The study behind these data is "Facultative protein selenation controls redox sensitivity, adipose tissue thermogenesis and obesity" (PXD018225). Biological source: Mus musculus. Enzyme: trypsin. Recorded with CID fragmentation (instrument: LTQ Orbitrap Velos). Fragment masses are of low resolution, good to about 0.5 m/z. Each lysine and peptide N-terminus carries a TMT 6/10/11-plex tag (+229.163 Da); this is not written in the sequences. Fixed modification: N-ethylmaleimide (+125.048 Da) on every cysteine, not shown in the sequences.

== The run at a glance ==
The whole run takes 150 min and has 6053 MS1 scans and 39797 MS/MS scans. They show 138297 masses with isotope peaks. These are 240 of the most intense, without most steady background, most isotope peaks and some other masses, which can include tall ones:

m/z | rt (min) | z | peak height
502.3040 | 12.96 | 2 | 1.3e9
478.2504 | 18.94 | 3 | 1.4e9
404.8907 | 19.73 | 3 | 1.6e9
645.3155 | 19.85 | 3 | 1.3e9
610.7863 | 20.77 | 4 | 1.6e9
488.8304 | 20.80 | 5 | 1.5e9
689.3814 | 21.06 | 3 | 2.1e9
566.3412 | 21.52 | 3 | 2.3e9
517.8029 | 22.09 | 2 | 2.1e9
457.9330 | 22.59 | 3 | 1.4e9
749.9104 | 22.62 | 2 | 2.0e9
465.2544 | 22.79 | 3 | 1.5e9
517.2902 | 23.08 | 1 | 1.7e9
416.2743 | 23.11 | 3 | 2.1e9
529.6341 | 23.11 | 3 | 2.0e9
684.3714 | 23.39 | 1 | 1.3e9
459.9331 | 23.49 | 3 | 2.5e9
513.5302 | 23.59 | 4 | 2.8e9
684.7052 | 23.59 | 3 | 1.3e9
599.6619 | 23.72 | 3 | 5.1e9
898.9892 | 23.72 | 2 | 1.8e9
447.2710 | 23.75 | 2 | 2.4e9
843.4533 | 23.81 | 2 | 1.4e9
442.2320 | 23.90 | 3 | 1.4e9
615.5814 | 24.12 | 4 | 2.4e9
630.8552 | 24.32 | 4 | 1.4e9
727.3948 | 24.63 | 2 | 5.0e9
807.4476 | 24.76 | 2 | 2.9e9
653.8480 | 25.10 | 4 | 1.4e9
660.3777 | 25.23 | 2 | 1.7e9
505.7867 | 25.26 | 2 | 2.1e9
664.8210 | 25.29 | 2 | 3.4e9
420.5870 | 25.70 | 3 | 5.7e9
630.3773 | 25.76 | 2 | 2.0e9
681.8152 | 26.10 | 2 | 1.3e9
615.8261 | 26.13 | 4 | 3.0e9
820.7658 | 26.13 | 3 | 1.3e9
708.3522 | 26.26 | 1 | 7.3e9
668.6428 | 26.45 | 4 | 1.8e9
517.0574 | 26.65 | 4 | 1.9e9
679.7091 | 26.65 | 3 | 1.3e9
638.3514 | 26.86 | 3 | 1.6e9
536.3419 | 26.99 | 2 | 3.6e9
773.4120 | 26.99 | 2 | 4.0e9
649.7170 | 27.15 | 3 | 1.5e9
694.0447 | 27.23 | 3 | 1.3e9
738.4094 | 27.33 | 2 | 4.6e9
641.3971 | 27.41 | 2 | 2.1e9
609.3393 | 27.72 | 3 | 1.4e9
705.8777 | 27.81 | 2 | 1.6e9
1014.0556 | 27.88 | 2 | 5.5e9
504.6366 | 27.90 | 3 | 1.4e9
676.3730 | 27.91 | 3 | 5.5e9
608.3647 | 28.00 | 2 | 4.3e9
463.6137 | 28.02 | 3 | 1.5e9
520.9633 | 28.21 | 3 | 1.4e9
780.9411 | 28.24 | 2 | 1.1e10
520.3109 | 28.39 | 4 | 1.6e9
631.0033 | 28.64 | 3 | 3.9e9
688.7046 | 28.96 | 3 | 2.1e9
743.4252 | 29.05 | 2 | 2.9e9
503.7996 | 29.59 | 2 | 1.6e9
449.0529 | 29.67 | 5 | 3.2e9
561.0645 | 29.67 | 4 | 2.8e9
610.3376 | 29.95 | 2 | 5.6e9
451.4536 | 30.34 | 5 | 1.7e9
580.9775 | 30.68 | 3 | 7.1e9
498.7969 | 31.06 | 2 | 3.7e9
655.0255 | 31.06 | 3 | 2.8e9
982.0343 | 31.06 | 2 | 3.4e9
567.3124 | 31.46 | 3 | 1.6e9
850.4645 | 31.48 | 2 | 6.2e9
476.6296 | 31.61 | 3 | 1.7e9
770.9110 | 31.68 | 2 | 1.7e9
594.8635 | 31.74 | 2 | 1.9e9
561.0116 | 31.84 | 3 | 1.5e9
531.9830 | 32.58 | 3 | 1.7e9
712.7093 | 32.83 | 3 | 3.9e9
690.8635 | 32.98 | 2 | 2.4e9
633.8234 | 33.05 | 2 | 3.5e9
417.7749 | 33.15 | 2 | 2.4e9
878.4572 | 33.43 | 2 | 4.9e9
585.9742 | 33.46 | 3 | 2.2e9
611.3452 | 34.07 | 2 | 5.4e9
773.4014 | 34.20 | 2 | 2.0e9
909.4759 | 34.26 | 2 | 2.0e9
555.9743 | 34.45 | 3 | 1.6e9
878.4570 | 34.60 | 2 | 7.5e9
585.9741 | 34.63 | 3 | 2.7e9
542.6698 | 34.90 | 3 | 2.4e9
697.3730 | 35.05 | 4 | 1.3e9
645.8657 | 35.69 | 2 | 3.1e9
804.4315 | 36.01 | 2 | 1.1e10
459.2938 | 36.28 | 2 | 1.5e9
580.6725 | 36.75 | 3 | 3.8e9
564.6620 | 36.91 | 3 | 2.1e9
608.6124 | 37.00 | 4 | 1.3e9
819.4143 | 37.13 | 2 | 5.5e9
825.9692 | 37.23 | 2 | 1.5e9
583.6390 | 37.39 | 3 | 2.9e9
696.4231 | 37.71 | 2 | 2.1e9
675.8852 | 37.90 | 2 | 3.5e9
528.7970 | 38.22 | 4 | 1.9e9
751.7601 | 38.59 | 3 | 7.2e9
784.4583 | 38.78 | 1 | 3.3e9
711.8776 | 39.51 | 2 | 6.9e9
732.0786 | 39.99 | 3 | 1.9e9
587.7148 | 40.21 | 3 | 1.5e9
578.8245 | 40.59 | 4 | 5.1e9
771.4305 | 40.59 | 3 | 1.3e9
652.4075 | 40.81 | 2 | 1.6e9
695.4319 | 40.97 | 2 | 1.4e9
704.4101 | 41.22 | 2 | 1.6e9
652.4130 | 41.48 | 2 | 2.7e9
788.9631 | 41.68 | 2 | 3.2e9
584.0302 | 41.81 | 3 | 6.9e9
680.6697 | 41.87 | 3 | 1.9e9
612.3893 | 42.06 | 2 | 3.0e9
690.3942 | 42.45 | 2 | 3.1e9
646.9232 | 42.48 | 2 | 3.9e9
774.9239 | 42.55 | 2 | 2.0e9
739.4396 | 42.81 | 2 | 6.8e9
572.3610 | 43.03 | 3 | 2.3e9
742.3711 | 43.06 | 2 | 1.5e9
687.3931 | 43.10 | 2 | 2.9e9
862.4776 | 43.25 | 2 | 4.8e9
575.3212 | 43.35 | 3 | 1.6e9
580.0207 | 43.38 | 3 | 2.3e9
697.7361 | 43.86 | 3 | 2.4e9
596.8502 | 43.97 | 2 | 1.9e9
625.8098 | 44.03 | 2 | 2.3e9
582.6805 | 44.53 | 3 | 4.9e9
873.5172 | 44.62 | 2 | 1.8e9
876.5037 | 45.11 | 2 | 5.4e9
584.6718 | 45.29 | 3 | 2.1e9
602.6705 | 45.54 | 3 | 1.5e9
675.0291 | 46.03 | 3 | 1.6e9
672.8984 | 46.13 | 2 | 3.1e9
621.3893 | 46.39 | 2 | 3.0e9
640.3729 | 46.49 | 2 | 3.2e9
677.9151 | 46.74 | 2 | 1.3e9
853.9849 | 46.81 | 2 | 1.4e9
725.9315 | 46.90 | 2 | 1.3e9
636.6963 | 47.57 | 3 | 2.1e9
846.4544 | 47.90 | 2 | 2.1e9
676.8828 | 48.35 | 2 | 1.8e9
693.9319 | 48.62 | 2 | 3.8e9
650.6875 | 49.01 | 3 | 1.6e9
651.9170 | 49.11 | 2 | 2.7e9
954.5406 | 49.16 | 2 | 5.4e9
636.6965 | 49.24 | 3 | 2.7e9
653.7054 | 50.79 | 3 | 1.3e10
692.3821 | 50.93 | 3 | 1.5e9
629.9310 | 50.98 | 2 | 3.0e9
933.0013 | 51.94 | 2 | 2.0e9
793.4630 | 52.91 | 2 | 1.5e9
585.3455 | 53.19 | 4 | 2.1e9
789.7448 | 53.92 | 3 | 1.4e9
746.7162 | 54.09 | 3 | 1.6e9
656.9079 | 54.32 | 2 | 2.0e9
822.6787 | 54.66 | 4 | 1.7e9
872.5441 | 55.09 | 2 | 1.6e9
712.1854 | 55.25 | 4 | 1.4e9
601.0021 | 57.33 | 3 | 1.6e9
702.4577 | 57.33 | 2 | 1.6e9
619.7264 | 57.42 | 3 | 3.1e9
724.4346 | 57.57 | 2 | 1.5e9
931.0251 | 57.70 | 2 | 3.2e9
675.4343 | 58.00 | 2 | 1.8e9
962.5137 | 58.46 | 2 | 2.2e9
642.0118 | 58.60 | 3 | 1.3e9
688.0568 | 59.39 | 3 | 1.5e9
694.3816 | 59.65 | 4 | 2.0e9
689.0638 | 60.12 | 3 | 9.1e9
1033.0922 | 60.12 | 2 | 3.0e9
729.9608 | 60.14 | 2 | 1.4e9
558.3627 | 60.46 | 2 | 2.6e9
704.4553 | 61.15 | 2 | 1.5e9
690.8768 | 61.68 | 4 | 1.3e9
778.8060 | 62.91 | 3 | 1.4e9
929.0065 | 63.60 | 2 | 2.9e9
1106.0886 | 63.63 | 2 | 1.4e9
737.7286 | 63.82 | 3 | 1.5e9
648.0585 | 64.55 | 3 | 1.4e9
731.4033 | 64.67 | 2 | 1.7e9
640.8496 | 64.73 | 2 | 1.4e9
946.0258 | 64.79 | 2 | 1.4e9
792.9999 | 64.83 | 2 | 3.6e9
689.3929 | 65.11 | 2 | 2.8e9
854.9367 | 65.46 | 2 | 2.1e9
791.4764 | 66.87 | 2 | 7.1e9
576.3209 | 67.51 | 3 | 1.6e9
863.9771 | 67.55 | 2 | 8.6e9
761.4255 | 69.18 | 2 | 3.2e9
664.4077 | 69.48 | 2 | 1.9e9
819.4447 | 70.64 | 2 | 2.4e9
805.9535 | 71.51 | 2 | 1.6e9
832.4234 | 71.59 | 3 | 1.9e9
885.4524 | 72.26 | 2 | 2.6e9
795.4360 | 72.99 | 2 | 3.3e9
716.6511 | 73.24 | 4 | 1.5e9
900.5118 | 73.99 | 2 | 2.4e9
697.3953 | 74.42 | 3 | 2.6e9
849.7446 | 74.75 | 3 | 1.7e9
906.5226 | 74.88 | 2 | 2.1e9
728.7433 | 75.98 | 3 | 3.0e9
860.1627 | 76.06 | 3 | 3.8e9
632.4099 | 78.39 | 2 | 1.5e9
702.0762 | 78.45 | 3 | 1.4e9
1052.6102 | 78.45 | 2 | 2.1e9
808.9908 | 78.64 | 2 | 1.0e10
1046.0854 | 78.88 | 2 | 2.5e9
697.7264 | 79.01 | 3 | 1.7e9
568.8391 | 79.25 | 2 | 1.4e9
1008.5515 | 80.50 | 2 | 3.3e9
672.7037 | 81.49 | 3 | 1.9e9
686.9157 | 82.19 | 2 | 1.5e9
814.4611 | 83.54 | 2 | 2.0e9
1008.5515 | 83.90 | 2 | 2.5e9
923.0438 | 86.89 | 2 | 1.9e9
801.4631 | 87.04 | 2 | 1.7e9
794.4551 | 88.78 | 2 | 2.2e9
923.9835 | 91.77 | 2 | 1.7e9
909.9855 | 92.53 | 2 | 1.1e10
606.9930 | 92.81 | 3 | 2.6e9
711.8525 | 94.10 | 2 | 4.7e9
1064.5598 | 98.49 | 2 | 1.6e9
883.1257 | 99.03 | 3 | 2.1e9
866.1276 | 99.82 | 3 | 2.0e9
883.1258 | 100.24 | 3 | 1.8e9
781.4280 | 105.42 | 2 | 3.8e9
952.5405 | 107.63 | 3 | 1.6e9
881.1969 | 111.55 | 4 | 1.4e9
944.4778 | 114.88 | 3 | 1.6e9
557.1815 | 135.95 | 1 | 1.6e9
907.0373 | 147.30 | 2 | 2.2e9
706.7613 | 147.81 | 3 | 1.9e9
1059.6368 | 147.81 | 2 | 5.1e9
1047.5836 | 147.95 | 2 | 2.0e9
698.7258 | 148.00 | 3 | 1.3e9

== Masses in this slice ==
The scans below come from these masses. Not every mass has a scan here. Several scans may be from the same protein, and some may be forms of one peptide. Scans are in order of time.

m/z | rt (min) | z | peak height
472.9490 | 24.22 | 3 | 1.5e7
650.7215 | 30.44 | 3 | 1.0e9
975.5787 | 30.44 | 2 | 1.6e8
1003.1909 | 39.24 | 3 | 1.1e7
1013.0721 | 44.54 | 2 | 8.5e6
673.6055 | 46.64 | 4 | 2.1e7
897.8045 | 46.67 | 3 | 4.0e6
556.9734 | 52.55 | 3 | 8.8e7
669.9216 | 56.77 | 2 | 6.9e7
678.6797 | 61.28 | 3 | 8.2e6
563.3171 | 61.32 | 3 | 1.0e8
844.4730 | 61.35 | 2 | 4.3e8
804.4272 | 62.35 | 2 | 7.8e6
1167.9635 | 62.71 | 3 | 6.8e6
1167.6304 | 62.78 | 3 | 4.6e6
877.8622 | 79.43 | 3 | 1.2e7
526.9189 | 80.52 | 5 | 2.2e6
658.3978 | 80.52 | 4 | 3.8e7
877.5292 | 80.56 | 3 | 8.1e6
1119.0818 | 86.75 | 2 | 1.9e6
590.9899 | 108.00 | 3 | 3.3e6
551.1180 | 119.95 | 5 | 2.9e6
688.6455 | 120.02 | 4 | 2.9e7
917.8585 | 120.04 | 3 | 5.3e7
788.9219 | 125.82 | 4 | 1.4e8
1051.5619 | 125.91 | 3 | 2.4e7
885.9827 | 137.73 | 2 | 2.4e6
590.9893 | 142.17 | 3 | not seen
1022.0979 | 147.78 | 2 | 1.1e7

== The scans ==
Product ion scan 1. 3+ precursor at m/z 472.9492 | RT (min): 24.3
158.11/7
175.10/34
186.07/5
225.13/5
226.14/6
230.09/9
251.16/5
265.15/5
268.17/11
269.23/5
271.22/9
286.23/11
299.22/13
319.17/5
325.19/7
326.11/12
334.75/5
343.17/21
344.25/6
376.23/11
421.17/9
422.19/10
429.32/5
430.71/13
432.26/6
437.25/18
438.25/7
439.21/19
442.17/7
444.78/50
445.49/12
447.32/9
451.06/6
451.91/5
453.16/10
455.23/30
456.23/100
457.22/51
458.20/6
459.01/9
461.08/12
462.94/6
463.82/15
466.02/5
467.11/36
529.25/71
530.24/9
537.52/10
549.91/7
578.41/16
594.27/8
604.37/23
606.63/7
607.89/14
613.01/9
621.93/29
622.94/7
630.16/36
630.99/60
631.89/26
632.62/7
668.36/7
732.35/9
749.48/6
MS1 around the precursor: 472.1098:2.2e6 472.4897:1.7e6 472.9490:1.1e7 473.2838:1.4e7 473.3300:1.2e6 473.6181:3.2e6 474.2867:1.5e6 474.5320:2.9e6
Marked peaks: y1+ (175.10) | y3+ (319.17) | y4+ (432.26) | y5+ (529.25) | y5++ (265.15) | y6++ (343.17) | y9++ (537.52) | b3+ (604.37) | b4+ (732.35) | b5++ (444.78) | b7++ (549.91) | b8++ (578.41) | b9++ (621.93) | y1-NH3+ (158.11) | b2-H2O+ (439.21) | b9-H2O++ (613.01) | a2+ (429.32) | precursor-H2O+++ (467.11) | y5+ isotope (530.24)
Potential peptides:
1) NIFQRPLGSR | 0.98
From: Collagen alpha-3(VI) chain (Col6a3, E9PWQ3)

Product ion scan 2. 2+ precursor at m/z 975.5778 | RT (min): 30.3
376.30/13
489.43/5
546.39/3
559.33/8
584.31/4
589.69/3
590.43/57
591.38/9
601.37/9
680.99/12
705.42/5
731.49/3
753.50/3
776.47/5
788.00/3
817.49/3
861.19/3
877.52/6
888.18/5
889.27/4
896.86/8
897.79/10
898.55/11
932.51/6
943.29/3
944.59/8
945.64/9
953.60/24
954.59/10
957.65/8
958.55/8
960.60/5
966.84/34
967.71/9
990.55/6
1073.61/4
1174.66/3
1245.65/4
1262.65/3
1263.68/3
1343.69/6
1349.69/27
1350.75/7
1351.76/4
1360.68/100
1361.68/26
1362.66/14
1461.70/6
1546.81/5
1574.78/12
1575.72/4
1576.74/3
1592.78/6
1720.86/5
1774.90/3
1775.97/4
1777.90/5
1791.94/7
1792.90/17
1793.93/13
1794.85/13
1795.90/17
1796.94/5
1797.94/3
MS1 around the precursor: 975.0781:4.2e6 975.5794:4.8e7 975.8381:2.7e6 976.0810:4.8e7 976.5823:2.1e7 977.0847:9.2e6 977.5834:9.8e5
Marked peaks: y1+ (376.30) | y2+ (489.43) | y3+ (590.43) | y4+ (705.42) | y5+ (776.47) | y6+ (877.52) | y7+ (990.55) | y10+ (1349.69) | y11++ (753.50) | y12++ (817.49) | b3+ (601.37) | b6+ (960.60) | b7+ (1073.61) | b8+ (1174.66) | b9+ (1245.65) | b10+ (1360.68) | b10++ (680.99) | b11+ (1461.70) | b12+ (1574.78) | b3-NH3+ (584.31) | b10-NH3+ (1343.69) | a6+ (932.51) | a12+ (1546.81) | precursor-H2O++ (966.84) | y3+ isotope (591.38) | y10+ isotope (1350.75) | b10+ isotope (1361.68) | b12+ isotope (1575.72)
Potential peptides:
1) SQRPYVLTADTLK | 0.99
From: Collagen alpha-3(VI) chain (Col6a3, E9PWQ3)

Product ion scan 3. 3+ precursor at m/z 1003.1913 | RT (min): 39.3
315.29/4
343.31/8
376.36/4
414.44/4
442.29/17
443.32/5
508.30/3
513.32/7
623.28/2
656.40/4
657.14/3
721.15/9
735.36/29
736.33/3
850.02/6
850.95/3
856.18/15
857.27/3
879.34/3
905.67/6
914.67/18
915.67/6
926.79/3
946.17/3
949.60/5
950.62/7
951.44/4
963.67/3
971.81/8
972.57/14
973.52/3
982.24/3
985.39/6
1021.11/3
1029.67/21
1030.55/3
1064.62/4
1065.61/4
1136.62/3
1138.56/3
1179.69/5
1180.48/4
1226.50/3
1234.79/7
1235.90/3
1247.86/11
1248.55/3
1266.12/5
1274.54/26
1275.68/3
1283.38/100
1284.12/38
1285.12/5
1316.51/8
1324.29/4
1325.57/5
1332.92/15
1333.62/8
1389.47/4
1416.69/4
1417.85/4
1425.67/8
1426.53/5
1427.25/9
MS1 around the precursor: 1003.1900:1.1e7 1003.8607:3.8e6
Marked peaks: y1+ (376.36) | y2+ (513.32) | y9++ (656.40) | y10++ (721.15) | y14++ (971.81) | y15++ (1029.67) | y17++ (1136.62) | y19++ (1234.79) | y20++ (1283.38) | y20+++ (856.18) | y21++ (1332.92) | b1+ (343.31) | b2+ (442.29) | b5+ (735.36) | b7+ (949.60) | b8+ (1064.62) | b9+ (1179.69) | b20++ (1247.86) | b21++ (1316.51) | y8-NH3+ (1138.56) | a1+ (315.29) | a2+ (414.44) | y13++ or y6+ (914.67) | y20-H2O++ or y20-NH3++ (1274.54) | b2+ isotope (443.32) | b5+ isotope (736.33)
Potential peptides:
1) LVPPVVDDDEEEERQIGNTEHK selected as M+1 | 0.99
From: Sister chromatid cohesion protein PDS5 homolog B (Pds5b, Q4VA53)

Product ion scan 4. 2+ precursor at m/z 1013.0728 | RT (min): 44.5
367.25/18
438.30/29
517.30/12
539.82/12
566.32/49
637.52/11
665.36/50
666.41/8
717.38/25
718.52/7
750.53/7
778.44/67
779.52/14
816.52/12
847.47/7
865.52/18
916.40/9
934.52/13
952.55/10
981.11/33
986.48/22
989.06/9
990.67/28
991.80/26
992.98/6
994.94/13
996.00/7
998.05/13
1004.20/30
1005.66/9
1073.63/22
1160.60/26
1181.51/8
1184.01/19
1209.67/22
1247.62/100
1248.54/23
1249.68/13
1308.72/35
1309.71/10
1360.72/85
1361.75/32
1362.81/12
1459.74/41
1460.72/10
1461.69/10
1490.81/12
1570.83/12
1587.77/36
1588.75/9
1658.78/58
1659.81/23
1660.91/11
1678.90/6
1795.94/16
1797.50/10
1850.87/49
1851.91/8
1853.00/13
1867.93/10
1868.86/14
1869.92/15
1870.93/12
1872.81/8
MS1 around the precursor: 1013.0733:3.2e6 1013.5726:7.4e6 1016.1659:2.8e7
Marked peaks: y5+ (517.30) | y7+ (717.38) | y8+ (816.52) | y10+ (986.48) | y11+ (1073.63) | y12+ (1160.60) | y13+ (1247.62) | y14+ (1360.72) | y15+ (1459.74) | y16+ (1587.77) | y17+ (1658.78) | b1+ (367.25) | b2+ (438.30) | b3+ (566.32) | b4+ (665.36) | b5+ (778.44) | b6+ (865.52) | b7+ (952.55) | b10+ (1209.67) | b11+ (1308.72) | b15+ (1678.90) | b17+ (1850.87) | y16-NH3+ (1570.83) | b6-H2O+ (847.47) | b7-H2O+ (934.52) | b13-H2O+ (1490.81) | a5+ (750.53) | precursor-H2O++ (1004.20) | b4+ isotope (666.41) | y7+ isotope (718.52) | b5+ isotope (779.52) | y13+ isotope (1248.54) | b11+ isotope (1309.71) | y14+ isotope (1361.75) | y15+ isotope (1460.72) | y16+ isotope (1588.75) | y17+ isotope (1659.81) | b17+ isotope (1851.91)
Potential peptides:
1) HAQVISSSGIVSLGIGDR | 0.99
From: Collagen alpha-3(VI) chain (Col6a3, E9PWQ3)

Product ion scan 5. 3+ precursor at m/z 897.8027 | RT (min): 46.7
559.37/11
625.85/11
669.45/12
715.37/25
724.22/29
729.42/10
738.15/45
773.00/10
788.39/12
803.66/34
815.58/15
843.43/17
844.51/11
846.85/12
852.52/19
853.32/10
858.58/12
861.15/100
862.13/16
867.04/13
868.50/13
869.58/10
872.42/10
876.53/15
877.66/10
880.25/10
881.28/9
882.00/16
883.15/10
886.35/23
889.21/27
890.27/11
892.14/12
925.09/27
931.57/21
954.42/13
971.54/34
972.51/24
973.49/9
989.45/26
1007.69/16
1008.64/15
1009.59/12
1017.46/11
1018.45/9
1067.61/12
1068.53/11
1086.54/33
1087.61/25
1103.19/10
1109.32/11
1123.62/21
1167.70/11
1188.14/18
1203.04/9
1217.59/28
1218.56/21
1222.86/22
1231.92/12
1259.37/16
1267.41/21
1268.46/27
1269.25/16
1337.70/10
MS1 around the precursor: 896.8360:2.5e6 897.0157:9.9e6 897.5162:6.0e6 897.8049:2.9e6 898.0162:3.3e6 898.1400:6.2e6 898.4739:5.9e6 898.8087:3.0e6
Marked peaks: y5+ (559.37) | y7+ (715.37) | y8+ (843.43) | y9+ (971.54) | y10+ (1086.54) | y11+ (1217.59) | y19++ (1103.19) | b8++ (625.85) | b9+ (1337.70) | b10++ (738.15) | b11++ (803.66) | b12++ (861.15) | b13++ (925.09) | b15++ (1017.46) | b17++ (1123.62) | b19++ (1203.04) | b20++ (1259.37) | b9++ or y12-NH3++ (669.45) | y8+ isotope (844.51) | y9+ isotope (972.51) | y10+ isotope (1087.61) | y11+ isotope (1218.56)
Potential peptides:
1) TRPEFYLNSHMDQQGVISAIR | 0.99
From: Collagen alpha-3(VI) chain (Col6a3, E9PWQ3)

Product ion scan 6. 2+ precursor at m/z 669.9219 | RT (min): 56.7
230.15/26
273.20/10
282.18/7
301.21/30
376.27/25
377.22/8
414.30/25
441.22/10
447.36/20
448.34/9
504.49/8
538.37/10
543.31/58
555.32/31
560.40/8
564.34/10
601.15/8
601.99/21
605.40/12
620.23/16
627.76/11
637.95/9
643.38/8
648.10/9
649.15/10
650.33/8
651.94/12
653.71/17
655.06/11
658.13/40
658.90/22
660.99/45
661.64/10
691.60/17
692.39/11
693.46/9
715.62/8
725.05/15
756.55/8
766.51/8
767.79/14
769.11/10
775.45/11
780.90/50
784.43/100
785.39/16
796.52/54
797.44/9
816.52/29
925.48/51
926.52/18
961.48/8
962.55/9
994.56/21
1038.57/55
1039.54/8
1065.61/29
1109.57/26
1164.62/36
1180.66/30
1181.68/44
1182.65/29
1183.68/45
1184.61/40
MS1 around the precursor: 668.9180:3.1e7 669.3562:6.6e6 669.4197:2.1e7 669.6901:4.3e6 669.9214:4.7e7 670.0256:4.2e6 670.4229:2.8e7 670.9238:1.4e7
Marked peaks: y5+ (555.32) | y7+ (796.52) | y8+ (925.48) | y9+ (1038.57) | b1+ (301.21) | b2+ (414.30) | b3+ (543.31) | b5+ (784.43) | b7+ (994.56) | b8+ (1065.61) | b9+ (1164.62) | y4-NH3+ (441.22) | b5-H2O+ (766.51) | a1+ (273.20) | a4+ (643.38) | a5+ (756.55) | precursor-H2O++ (660.99) | b5+ isotope (785.39) | y7+ isotope (797.44) | y8+ isotope (926.52) | y9+ isotope (1039.54)
Potential peptides:
1) ALEQLPLAVR | 0.99
From: Cell death regulator Aven (Aven, Q9D9K3)

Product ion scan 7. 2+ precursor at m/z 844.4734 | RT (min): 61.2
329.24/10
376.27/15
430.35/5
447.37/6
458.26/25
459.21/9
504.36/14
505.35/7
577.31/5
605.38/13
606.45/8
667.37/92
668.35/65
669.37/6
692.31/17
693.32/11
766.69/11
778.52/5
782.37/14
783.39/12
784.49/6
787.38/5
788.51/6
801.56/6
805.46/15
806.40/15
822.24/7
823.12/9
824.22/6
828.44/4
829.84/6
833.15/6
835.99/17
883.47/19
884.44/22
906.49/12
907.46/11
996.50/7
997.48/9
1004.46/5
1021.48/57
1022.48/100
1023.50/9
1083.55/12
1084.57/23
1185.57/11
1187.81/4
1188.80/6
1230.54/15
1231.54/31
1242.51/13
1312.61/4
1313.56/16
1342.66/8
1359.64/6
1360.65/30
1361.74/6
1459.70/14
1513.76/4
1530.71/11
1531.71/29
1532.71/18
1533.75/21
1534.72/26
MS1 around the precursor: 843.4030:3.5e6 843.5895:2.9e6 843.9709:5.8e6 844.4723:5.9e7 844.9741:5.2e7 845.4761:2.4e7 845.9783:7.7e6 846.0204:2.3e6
Marked peaks: y1+ (376.27) | y2+ (447.37) | y3+ (504.36) | y4+ (667.37) | y5+ (782.37) | y6+ (883.47) | y7+ (996.50) | y8+ (1083.55) | y9+ (1230.54) | y10+ (1359.64) | b1+ (329.24) | b2+ (458.26) | b3+ (605.38) | b4+ (692.31) | b5+ (805.46) | b6+ (906.49) | b7+ (1021.48) | b10+ (1312.61) | y10-NH3+ (1342.66) | b5-H2O+ (787.38) | b7-NH3+ (1004.46) | a3+ (577.31) | b2+ isotope (459.21)
Potential peptides:
1) VEFSLTDYGAK | 0.99
From: Collagen alpha-3(VI) chain (Col6a3, E9PWQ3)

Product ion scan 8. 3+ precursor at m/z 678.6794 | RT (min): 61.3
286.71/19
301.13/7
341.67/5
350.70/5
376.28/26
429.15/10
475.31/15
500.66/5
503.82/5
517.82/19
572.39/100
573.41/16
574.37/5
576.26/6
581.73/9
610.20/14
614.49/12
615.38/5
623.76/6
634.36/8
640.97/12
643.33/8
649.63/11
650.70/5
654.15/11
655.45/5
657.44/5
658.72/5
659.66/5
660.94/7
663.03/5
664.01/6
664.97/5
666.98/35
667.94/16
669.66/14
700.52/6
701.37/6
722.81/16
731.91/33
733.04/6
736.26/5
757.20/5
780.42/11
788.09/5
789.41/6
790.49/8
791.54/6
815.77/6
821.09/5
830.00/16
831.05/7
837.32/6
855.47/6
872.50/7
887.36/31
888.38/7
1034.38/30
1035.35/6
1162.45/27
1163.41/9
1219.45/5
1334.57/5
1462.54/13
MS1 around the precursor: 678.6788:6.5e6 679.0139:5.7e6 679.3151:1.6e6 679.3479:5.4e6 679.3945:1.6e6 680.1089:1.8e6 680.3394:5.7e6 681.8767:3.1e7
Marked peaks: y1+ (376.28) | y2+ (475.31) | y3+ (572.39) | y3++ (286.71) | y4+ (700.52) | y4++ (350.70) | y6+ (872.50) | y7++ (500.66) | b4+ (887.36) | b5+ (1034.38) | b5++ (517.82) | b6+ (1162.45) | b6++ (581.73) | b7+ (1219.45) | b7++ (610.20) | b8+ (1334.57) | b9+ (1462.54) | b9++ (731.91) | b10++ (780.42) | y6-NH3+ (855.47) | b9-H2O++ (722.81) | b11++ or y11-H2O++ (830.00) | y3+ isotope (573.41) | b4+ isotope (888.38) | b5+ isotope (1035.35) | b6+ isotope (1163.41)
Potential peptides:
1) QCDWFQGDQPVK | 0.99
From: Collagen alpha-3(VI) chain (Col6a3, E9PWQ3)

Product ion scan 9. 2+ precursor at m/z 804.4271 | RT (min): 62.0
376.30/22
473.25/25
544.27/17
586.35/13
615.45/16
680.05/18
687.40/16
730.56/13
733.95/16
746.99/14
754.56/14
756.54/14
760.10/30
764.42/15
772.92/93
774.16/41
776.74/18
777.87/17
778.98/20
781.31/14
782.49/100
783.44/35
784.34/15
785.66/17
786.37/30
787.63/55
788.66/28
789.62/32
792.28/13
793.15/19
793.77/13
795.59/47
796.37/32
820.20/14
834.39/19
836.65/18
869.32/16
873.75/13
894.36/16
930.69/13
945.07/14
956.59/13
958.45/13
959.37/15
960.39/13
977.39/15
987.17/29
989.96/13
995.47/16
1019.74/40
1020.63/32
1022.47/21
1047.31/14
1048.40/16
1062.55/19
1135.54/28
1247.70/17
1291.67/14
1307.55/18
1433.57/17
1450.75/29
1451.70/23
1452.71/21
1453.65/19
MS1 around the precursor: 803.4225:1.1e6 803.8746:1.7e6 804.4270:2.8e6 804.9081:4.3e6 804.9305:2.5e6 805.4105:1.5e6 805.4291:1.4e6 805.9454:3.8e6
Marked peaks: y8+ (1022.47) | y9+ (1135.54) | y11+ (1291.67) | b3+ (473.25) | b4+ (586.35) | b5+ (687.40) | b6+ (834.39) | b7+ (1062.55) | b11+ (1433.57) | precursor-H2O++ (795.59)
Potential peptides:
1) SGVLTFCVGTNR | 0.90
From: Collagen alpha-3(VI) chain (Col6a3, E9PWQ3)

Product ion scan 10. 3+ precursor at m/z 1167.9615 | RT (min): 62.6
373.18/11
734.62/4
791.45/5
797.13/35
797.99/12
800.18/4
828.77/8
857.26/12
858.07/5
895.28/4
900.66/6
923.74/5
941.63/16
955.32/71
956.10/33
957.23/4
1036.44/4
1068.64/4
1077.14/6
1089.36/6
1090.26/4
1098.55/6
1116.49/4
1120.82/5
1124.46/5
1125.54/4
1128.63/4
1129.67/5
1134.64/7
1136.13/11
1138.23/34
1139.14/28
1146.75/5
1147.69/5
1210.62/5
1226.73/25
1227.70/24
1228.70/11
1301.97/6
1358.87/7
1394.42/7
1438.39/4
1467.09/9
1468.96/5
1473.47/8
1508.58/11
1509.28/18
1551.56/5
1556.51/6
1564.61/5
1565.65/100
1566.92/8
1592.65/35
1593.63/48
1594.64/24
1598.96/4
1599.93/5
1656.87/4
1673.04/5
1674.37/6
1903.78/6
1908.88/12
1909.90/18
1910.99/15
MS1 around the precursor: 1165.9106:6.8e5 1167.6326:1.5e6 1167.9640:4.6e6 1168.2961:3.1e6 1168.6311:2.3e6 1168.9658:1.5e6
Marked peaks: y3+ (373.18) | y10+ (1036.44) | y12+ (1210.62) | y16+ (1593.63) | y16++ (797.13) | y18++ (895.28) | y19++ (923.74) | y20+ (1903.78) | b4+ (900.66) | b6+ (1068.64) | b8+ (1226.73) | b11++ (734.62) | b12+ (1598.96) | b12++ (800.18) | b13++ (828.77) | b14++ (857.26) | b16+ (1908.88) | b16++ (955.32) | b19++ (1089.36) | b20++ (1146.75) | b25++ (1394.42) | b27++ (1473.47) | b28++ (1508.58) | b29++ (1565.65) | y24++ or b20-NH3++ (1138.23) | b8+ isotope (1227.70) | y16+ isotope (1594.64) | b12+ isotope (1599.93)
Potential peptides:
1) KLISPASAPGSMGGPVPGNN(+0.98)SSSSFSAAIPTR | 0.45
2) KLISPASAPGSMGGPVPGN(+0.98)NSSSSFSAAIPTR | 0.25
3) KLISPASAPGSMGGPVPGNNSSSSFSAAIPTR selected as M+1 | 0.10
From: TBC1 domain family member 5 (Tbc1d5, Q80XQ2), if the peptide is right

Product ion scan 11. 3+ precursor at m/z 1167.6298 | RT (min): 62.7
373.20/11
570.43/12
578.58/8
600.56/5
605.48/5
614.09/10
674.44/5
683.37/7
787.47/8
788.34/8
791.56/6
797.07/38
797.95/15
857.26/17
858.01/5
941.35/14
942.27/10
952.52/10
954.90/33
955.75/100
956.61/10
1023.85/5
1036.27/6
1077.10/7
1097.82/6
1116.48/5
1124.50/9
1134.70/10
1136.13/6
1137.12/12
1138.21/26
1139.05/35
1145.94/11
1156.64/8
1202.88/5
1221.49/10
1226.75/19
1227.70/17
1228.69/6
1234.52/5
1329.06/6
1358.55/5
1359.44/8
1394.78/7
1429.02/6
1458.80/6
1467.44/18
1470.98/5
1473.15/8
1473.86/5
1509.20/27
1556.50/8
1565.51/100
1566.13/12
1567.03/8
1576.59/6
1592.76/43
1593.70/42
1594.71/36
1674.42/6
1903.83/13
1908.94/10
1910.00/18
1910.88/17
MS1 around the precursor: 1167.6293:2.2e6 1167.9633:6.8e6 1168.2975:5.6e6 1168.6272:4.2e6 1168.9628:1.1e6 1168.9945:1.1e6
Marked peaks: y3+ (373.20) | y16+ (1592.76) | y16++ (797.07) | y24++ (1138.21) | b7++ (578.58) | b8+ (1226.75) | b8++ (614.09) | b14++ (857.26) | b16+ (1908.94) | b16++ (954.90) | b20++ (1145.94) | b2-NH3+ (683.37) | b20-H2O++ (1137.12) | b8+ isotope (1227.70) | y16+ isotope (1593.70)
Potential peptides:
1) KLISPASAPGSMGGPVPGNNSSSSFSAAIPTR | 0.90
From: TBC1 domain family member 5 (Tbc1d5, Q80XQ2)

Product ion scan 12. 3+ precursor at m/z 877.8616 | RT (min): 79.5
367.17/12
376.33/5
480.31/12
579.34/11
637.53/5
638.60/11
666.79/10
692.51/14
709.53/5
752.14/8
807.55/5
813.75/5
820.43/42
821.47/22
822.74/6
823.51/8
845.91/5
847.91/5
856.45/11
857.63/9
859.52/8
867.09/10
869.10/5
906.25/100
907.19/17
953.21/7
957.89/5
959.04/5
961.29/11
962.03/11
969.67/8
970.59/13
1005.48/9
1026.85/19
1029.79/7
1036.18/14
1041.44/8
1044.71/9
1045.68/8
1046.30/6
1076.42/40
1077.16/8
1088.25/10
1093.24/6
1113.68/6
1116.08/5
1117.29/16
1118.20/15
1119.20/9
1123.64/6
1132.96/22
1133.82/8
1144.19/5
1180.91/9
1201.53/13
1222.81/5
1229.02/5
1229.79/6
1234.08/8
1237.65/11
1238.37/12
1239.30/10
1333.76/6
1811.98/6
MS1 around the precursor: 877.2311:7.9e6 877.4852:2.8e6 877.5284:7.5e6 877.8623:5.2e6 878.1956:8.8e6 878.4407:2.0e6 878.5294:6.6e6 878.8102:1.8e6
Marked peaks: y6+ (1005.48) | y9+ (1333.76) | y14++ (906.25) | y16++ (1026.85) | y17++ (1076.42) | y18++ (1132.96) | b1+ (367.17) | b2+ (480.31) | b3+ (579.34) | b4+ (692.51) | b5+ (820.43) | y5-H2O+ (856.45) | y18-H2O++ (1123.64) | b5+ isotope (821.47)
Potential peptides:
1) HIVLQPPAIVTQVMEVNKR selected as M+1 | 0.98
From: Collagen alpha-3(VI) chain (Col6a3, E9PWQ3)

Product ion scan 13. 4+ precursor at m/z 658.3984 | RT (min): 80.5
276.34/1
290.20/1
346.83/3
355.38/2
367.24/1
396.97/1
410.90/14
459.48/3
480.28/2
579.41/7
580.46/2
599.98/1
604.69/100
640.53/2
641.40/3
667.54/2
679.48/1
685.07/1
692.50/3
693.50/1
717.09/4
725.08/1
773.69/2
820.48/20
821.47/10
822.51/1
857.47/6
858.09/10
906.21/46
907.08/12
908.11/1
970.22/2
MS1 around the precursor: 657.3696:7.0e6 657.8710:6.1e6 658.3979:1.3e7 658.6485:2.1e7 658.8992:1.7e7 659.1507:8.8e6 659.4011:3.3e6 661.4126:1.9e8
Marked peaks: y9++ (667.54) | y10++ (717.09) | y14++ (906.21) | y14+++ (604.69) | b3+ (579.41) | b4+ (692.50) | b4++ (346.83) | b5+ (820.48) | b5++ (410.90) | b6++ (459.48) | b3+ isotope (580.46) | b4+ isotope (693.50) | b5+ isotope (821.47)
Potential peptides:
1) HIVLQPPAIVTQVMEVNKR | 0.99
From: Collagen alpha-3(VI) chain (Col6a3, E9PWQ3)

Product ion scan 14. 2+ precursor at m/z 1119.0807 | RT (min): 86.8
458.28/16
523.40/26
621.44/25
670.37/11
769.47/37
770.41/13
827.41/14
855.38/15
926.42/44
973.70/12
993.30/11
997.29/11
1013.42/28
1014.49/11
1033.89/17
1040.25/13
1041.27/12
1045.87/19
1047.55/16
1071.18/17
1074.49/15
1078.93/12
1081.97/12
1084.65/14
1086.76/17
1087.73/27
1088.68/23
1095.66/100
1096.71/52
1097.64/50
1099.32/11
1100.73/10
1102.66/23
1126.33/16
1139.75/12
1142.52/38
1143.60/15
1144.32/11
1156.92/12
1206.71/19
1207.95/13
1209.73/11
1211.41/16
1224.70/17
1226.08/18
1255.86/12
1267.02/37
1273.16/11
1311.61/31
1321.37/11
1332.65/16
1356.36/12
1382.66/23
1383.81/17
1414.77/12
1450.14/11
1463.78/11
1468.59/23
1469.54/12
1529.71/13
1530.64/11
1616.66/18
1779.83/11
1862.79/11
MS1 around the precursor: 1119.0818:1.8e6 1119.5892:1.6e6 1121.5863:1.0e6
Marked peaks: y2+ (523.40) | y3+ (670.37) | y4+ (769.47) | y7+ (1095.66) | y8+ (1224.70) | y9+ (1311.61) | y10+ (1382.66) | y11+ (1529.71) | y12+ (1616.66) | y13+ (1779.83) | b2+ (458.28) | b3+ (621.44) | b5+ (855.38) | b6+ (926.42) | b7+ (1013.42) | b8+ (1142.52) | b11+ (1468.59) | a5+ (827.41) | y4+ isotope (770.41) | b7+ isotope (1014.49) | y7+ isotope (1096.71) | b8+ isotope (1143.60) | y10+ isotope (1383.81) | b11+ isotope (1469.54) | y11+ isotope (1530.64)
Potential peptides:
1) EVYSFASEPNDVFFK | 0.99
From: Collagen alpha-3(VI) chain (Col6a3, E9PWQ3)

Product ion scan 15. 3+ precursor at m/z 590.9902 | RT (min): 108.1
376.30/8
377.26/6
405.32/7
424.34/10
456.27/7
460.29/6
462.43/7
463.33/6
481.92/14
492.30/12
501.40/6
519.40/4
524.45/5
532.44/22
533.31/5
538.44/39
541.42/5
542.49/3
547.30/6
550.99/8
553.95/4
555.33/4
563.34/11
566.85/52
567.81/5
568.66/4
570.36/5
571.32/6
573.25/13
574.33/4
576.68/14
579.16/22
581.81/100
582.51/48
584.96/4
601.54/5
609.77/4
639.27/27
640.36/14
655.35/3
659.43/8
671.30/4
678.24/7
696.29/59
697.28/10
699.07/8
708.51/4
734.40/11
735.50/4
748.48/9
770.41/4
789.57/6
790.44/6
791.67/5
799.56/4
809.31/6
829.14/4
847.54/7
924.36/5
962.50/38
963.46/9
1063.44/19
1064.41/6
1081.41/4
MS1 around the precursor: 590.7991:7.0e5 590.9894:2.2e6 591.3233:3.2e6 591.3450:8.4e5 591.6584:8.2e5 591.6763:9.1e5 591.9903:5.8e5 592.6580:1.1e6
Marked peaks: y4+ (492.30) | y5+ (639.27) | y6+ (696.29) | y7+ (809.31) | y7++ (405.32) | y8+ (924.36) | y9++ (519.40) | b3+ (571.32) | b4+ (734.40) | b5+ (847.54) | b6+ (962.50) | b6++ (481.92) | b7++ (538.44) | b8++ (566.85) | b11++ (748.48) | b2-H2O+ or b5++ (424.34) | y6+ isotope (697.28) | b4+ isotope (735.50) | b6+ isotope (963.46)
Potential peptides:
1) IVEYLDIGFDTTR | 0.99
From: Collagen alpha-3(VI) chain (Col6a3, E9PWQ3)

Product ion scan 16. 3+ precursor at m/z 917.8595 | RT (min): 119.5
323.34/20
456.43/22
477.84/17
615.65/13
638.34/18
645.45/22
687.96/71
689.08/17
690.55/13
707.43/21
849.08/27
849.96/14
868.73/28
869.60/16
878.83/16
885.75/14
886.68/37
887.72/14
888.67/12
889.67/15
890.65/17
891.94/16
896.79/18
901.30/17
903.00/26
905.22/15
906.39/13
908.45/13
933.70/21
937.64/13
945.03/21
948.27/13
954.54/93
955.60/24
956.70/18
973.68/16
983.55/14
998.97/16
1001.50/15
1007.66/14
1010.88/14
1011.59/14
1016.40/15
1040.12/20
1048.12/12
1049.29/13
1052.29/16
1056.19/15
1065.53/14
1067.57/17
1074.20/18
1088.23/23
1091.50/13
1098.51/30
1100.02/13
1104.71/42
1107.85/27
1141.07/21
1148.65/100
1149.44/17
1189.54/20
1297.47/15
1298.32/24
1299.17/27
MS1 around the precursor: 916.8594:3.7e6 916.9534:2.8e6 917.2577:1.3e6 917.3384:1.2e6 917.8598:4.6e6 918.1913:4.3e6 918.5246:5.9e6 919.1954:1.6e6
Marked peaks: y3+ (645.45) | y3++ (323.34) | y6+ (954.54) | y7+ (1067.57) | y14++ (933.70) | y17++ (1100.02) | y18++ (1148.65) | b2+ (456.43) | b6+ (886.68) | b7+ (973.68) | b9+ (1189.54) | b11++ (687.96) | b15++ (948.27) | b6+ isotope (887.72)
Potential peptides:
1) LLPSFVSSENAFYLPPDLRK | 0.99
From: Collagen alpha-3(VI) chain (Col6a3, E9PWQ3)

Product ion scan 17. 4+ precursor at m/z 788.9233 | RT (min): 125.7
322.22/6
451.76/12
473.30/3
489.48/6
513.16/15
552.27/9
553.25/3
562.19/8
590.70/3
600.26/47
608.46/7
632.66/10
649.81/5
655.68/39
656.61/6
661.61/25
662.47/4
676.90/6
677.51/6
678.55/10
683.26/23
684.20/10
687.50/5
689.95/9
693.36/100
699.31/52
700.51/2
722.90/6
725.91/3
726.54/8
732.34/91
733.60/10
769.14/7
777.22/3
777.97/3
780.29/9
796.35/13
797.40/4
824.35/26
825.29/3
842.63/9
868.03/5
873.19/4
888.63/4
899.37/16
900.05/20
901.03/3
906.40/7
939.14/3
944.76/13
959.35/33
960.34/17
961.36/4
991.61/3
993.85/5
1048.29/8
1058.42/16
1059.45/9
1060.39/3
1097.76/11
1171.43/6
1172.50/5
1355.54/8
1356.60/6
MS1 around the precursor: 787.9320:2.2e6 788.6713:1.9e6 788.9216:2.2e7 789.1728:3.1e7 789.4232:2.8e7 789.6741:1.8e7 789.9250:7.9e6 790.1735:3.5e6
Marked peaks: y2+ (322.22) | y4+ (552.27) | y5+ (683.26) | y6+ (796.35) | y7+ (959.35) | y8+ (1058.42) | y9+ (1171.43) | y11+ (1355.54) | y11++ (678.55) | y17+++ (689.95) | b7++ (608.46) | b8++ (676.90) | b9++ (733.60) | b11++ (842.63) | b12++ (899.37) | b12+++ (600.26) | b13+++ (632.66) | b14++ (991.61) | b14+++ (661.61) | b15++ (1048.29) | b15+++ (699.31) | b16++ (1097.76) | b16+++ (732.34) | b18+++ (824.35) | b21+++ (944.76) | y4+ isotope (553.25) | y5+ isotope (684.20) | y6+ isotope (797.40) | y7+ isotope (960.34) | y8+ isotope (1059.45) | y9+ isotope (1172.50) | y11+ isotope (1356.60)
Potential peptides:
1) ADKAELEHIAFNPSLVYLMDDFR | 0.99
From: Collagen alpha-3(VI) chain (Col6a3, E9PWQ3)

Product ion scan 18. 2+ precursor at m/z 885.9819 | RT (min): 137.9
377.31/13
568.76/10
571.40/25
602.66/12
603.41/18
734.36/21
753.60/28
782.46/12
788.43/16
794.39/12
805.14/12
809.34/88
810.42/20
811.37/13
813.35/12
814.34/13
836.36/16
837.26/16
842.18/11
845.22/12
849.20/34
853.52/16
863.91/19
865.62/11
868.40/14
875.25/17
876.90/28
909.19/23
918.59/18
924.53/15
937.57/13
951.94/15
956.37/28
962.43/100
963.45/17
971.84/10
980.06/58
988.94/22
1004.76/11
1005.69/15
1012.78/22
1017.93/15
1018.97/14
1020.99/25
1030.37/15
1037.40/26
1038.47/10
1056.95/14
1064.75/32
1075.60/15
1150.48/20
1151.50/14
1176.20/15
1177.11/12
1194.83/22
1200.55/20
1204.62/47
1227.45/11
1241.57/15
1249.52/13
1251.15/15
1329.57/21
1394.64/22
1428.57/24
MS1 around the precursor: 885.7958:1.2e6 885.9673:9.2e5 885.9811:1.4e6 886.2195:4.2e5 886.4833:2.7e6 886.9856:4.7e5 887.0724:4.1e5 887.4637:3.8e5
Same neutral mass as scan 15, in a different charge state, but 30 min later. The peaks in common include that scan's b3+, b4+, b6+, y7+ and y8+.
Marked peaks: y7+ (809.34) | y8+ (924.53) | y9+ (1037.40) | y10+ (1200.55) | y11+ (1329.57) | y12+ (1428.57) | b3+ (571.40) | b4+ (734.36) | b6+ (962.43) | b7+ (1075.60) | b10+ (1394.64) | precursor-H2O++ (876.90) | y7+ isotope (810.42) | b6+ isotope (963.45) | y9+ isotope (1038.47)
Potential peptides:
1) IVEYLDIGFDTTR | 0.99
From: Collagen alpha-3(VI) chain (Col6a3, E9PWQ3)

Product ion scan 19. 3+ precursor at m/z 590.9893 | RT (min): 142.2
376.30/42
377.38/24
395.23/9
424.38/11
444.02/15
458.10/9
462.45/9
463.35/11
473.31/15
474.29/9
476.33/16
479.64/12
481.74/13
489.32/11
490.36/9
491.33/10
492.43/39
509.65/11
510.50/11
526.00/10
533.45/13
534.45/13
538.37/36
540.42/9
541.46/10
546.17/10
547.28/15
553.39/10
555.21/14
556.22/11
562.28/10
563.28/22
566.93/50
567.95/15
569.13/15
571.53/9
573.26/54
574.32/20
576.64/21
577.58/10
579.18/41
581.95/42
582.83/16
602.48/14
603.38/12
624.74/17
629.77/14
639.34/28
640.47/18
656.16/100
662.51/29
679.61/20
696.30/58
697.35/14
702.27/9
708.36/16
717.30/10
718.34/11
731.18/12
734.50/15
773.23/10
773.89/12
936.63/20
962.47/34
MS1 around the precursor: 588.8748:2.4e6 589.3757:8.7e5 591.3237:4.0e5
The same precursor as scan 15, but 34 min later. Recurring here: scan 15's b3+, b4+, b6+, b7++, b8++, y4+, y5+ and y6+.
Marked peaks: y4+ (492.43) | y5+ (639.34) | y6+ (696.30) | b3+ (571.53) | b4+ (734.50) | b6+ (962.47) | b7++ (538.37) | b8++ (566.93) | b3-H2O+ (553.39) | b2-H2O+ or b5++ (424.38) | y6+ isotope (697.35)
Potential peptides:
1) IVEYLDIGFDTTR | 0.99
From: Collagen alpha-3(VI) chain (Col6a3, E9PWQ3)

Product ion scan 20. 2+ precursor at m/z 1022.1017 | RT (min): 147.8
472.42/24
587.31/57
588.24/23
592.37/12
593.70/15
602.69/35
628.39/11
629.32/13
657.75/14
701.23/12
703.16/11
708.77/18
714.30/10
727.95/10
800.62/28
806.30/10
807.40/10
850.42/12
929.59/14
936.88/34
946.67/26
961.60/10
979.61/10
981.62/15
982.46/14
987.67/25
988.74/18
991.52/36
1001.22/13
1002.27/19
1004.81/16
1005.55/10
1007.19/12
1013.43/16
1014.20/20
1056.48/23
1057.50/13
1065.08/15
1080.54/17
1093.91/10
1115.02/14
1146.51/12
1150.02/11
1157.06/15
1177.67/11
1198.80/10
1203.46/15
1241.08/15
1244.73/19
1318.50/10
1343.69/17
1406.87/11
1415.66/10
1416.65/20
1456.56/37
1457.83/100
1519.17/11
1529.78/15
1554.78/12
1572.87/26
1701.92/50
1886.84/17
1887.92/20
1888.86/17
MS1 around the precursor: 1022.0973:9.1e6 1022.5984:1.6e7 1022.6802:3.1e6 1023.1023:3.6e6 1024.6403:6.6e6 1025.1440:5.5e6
Marked peaks: y6+ (628.39) | y9+ (987.67) | y13+ (1456.56) | b2+ (472.42) | b3+ (587.31) | b4+ (701.23) | b5+ (800.62) | b7+ (1056.48) | b8+ (1203.46) | b10+ (1415.66) | y14-NH3+ (1554.78) | precursor-H2O++ (1013.43) | b3+ isotope (588.24) | y9+ isotope (988.74) | b7+ isotope (1057.50)
Potential peptides:
1) IEDNVQQFLVLLVAGR | 0.99
From: Collagen alpha-3(VI) chain (Col6a3, E9PWQ3)

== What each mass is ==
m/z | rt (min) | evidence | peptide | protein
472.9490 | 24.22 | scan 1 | NIFQRPLGSR | Col6a3
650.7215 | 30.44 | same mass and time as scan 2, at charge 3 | SQRPYVLTADTLK | Col6a3
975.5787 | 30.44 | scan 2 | SQRPYVLTADTLK | Col6a3
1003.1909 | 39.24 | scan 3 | LVPPVVDDDEEEERQIGNTEHK selected as M+1 | Pds5b
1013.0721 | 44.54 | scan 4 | HAQVISSSGIVSLGIGDR | Col6a3
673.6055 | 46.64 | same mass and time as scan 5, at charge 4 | TRPEFYLNSHMDQQGVISAIR | Col6a3
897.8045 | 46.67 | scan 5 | TRPEFYLNSHMDQQGVISAIR | Col6a3
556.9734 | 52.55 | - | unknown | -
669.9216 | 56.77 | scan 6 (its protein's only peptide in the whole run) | ALEQLPLAVR | Aven (rests on one peptide)
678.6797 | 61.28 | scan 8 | QCDWFQGDQPVK | Col6a3
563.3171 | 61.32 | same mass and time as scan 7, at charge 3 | VEFSLTDYGAK | Col6a3
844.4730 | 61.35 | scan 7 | VEFSLTDYGAK | Col6a3
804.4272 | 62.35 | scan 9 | SGVLTFCVGTNR | Col6a3
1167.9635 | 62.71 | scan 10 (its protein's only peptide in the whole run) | KLISPASAPGSMGGPVPGNN(+0.98)SSSSFSAAIPTR (only a guess) | Tbc1d5, if the peptide is right (rests on one peptide)
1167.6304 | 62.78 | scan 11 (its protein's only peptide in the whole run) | KLISPASAPGSMGGPVPGNNSSSSFSAAIPTR | Tbc1d5 (rests on one peptide)
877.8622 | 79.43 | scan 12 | HIVLQPPAIVTQVMEVNKR selected as M+1 | Col6a3
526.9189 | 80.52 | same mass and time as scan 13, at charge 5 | HIVLQPPAIVTQVMEVNKR | Col6a3
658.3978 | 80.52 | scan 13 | HIVLQPPAIVTQVMEVNKR | Col6a3
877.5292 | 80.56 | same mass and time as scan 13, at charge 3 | HIVLQPPAIVTQVMEVNKR | Col6a3
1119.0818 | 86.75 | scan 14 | EVYSFASEPNDVFFK | Col6a3
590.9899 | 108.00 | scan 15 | IVEYLDIGFDTTR | Col6a3
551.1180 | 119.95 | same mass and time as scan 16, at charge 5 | LLPSFVSSENAFYLPPDLRK | Col6a3
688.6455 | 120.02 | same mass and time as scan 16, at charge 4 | LLPSFVSSENAFYLPPDLRK | Col6a3
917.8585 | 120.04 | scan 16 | LLPSFVSSENAFYLPPDLRK | Col6a3
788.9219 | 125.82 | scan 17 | ADKAELEHIAFNPSLVYLMDDFR | Col6a3
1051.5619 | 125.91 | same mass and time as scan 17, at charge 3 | ADKAELEHIAFNPSLVYLMDDFR | Col6a3
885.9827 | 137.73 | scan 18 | IVEYLDIGFDTTR | Col6a3
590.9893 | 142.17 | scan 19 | IVEYLDIGFDTTR | Col6a3
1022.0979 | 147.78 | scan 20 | IEDNVQQFLVLLVAGR | Col6a3

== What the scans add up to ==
- Scans 1, 2, 4, 5, 7, 8, 9, 12, 13, 14, 15, 16, 17, 18, 19 and 20: 13 peptides of Collagen alpha-3(VI) chain (Col6a3, E9PWQ3). These scans cover residues 425-443, 768-802, 935-950, 1073-1093, 1255-1267, 1319-1328, 1556-1573, 1916-1928, 2682-2692, 2779-2793 and 2812-2843 of its 3284 residues.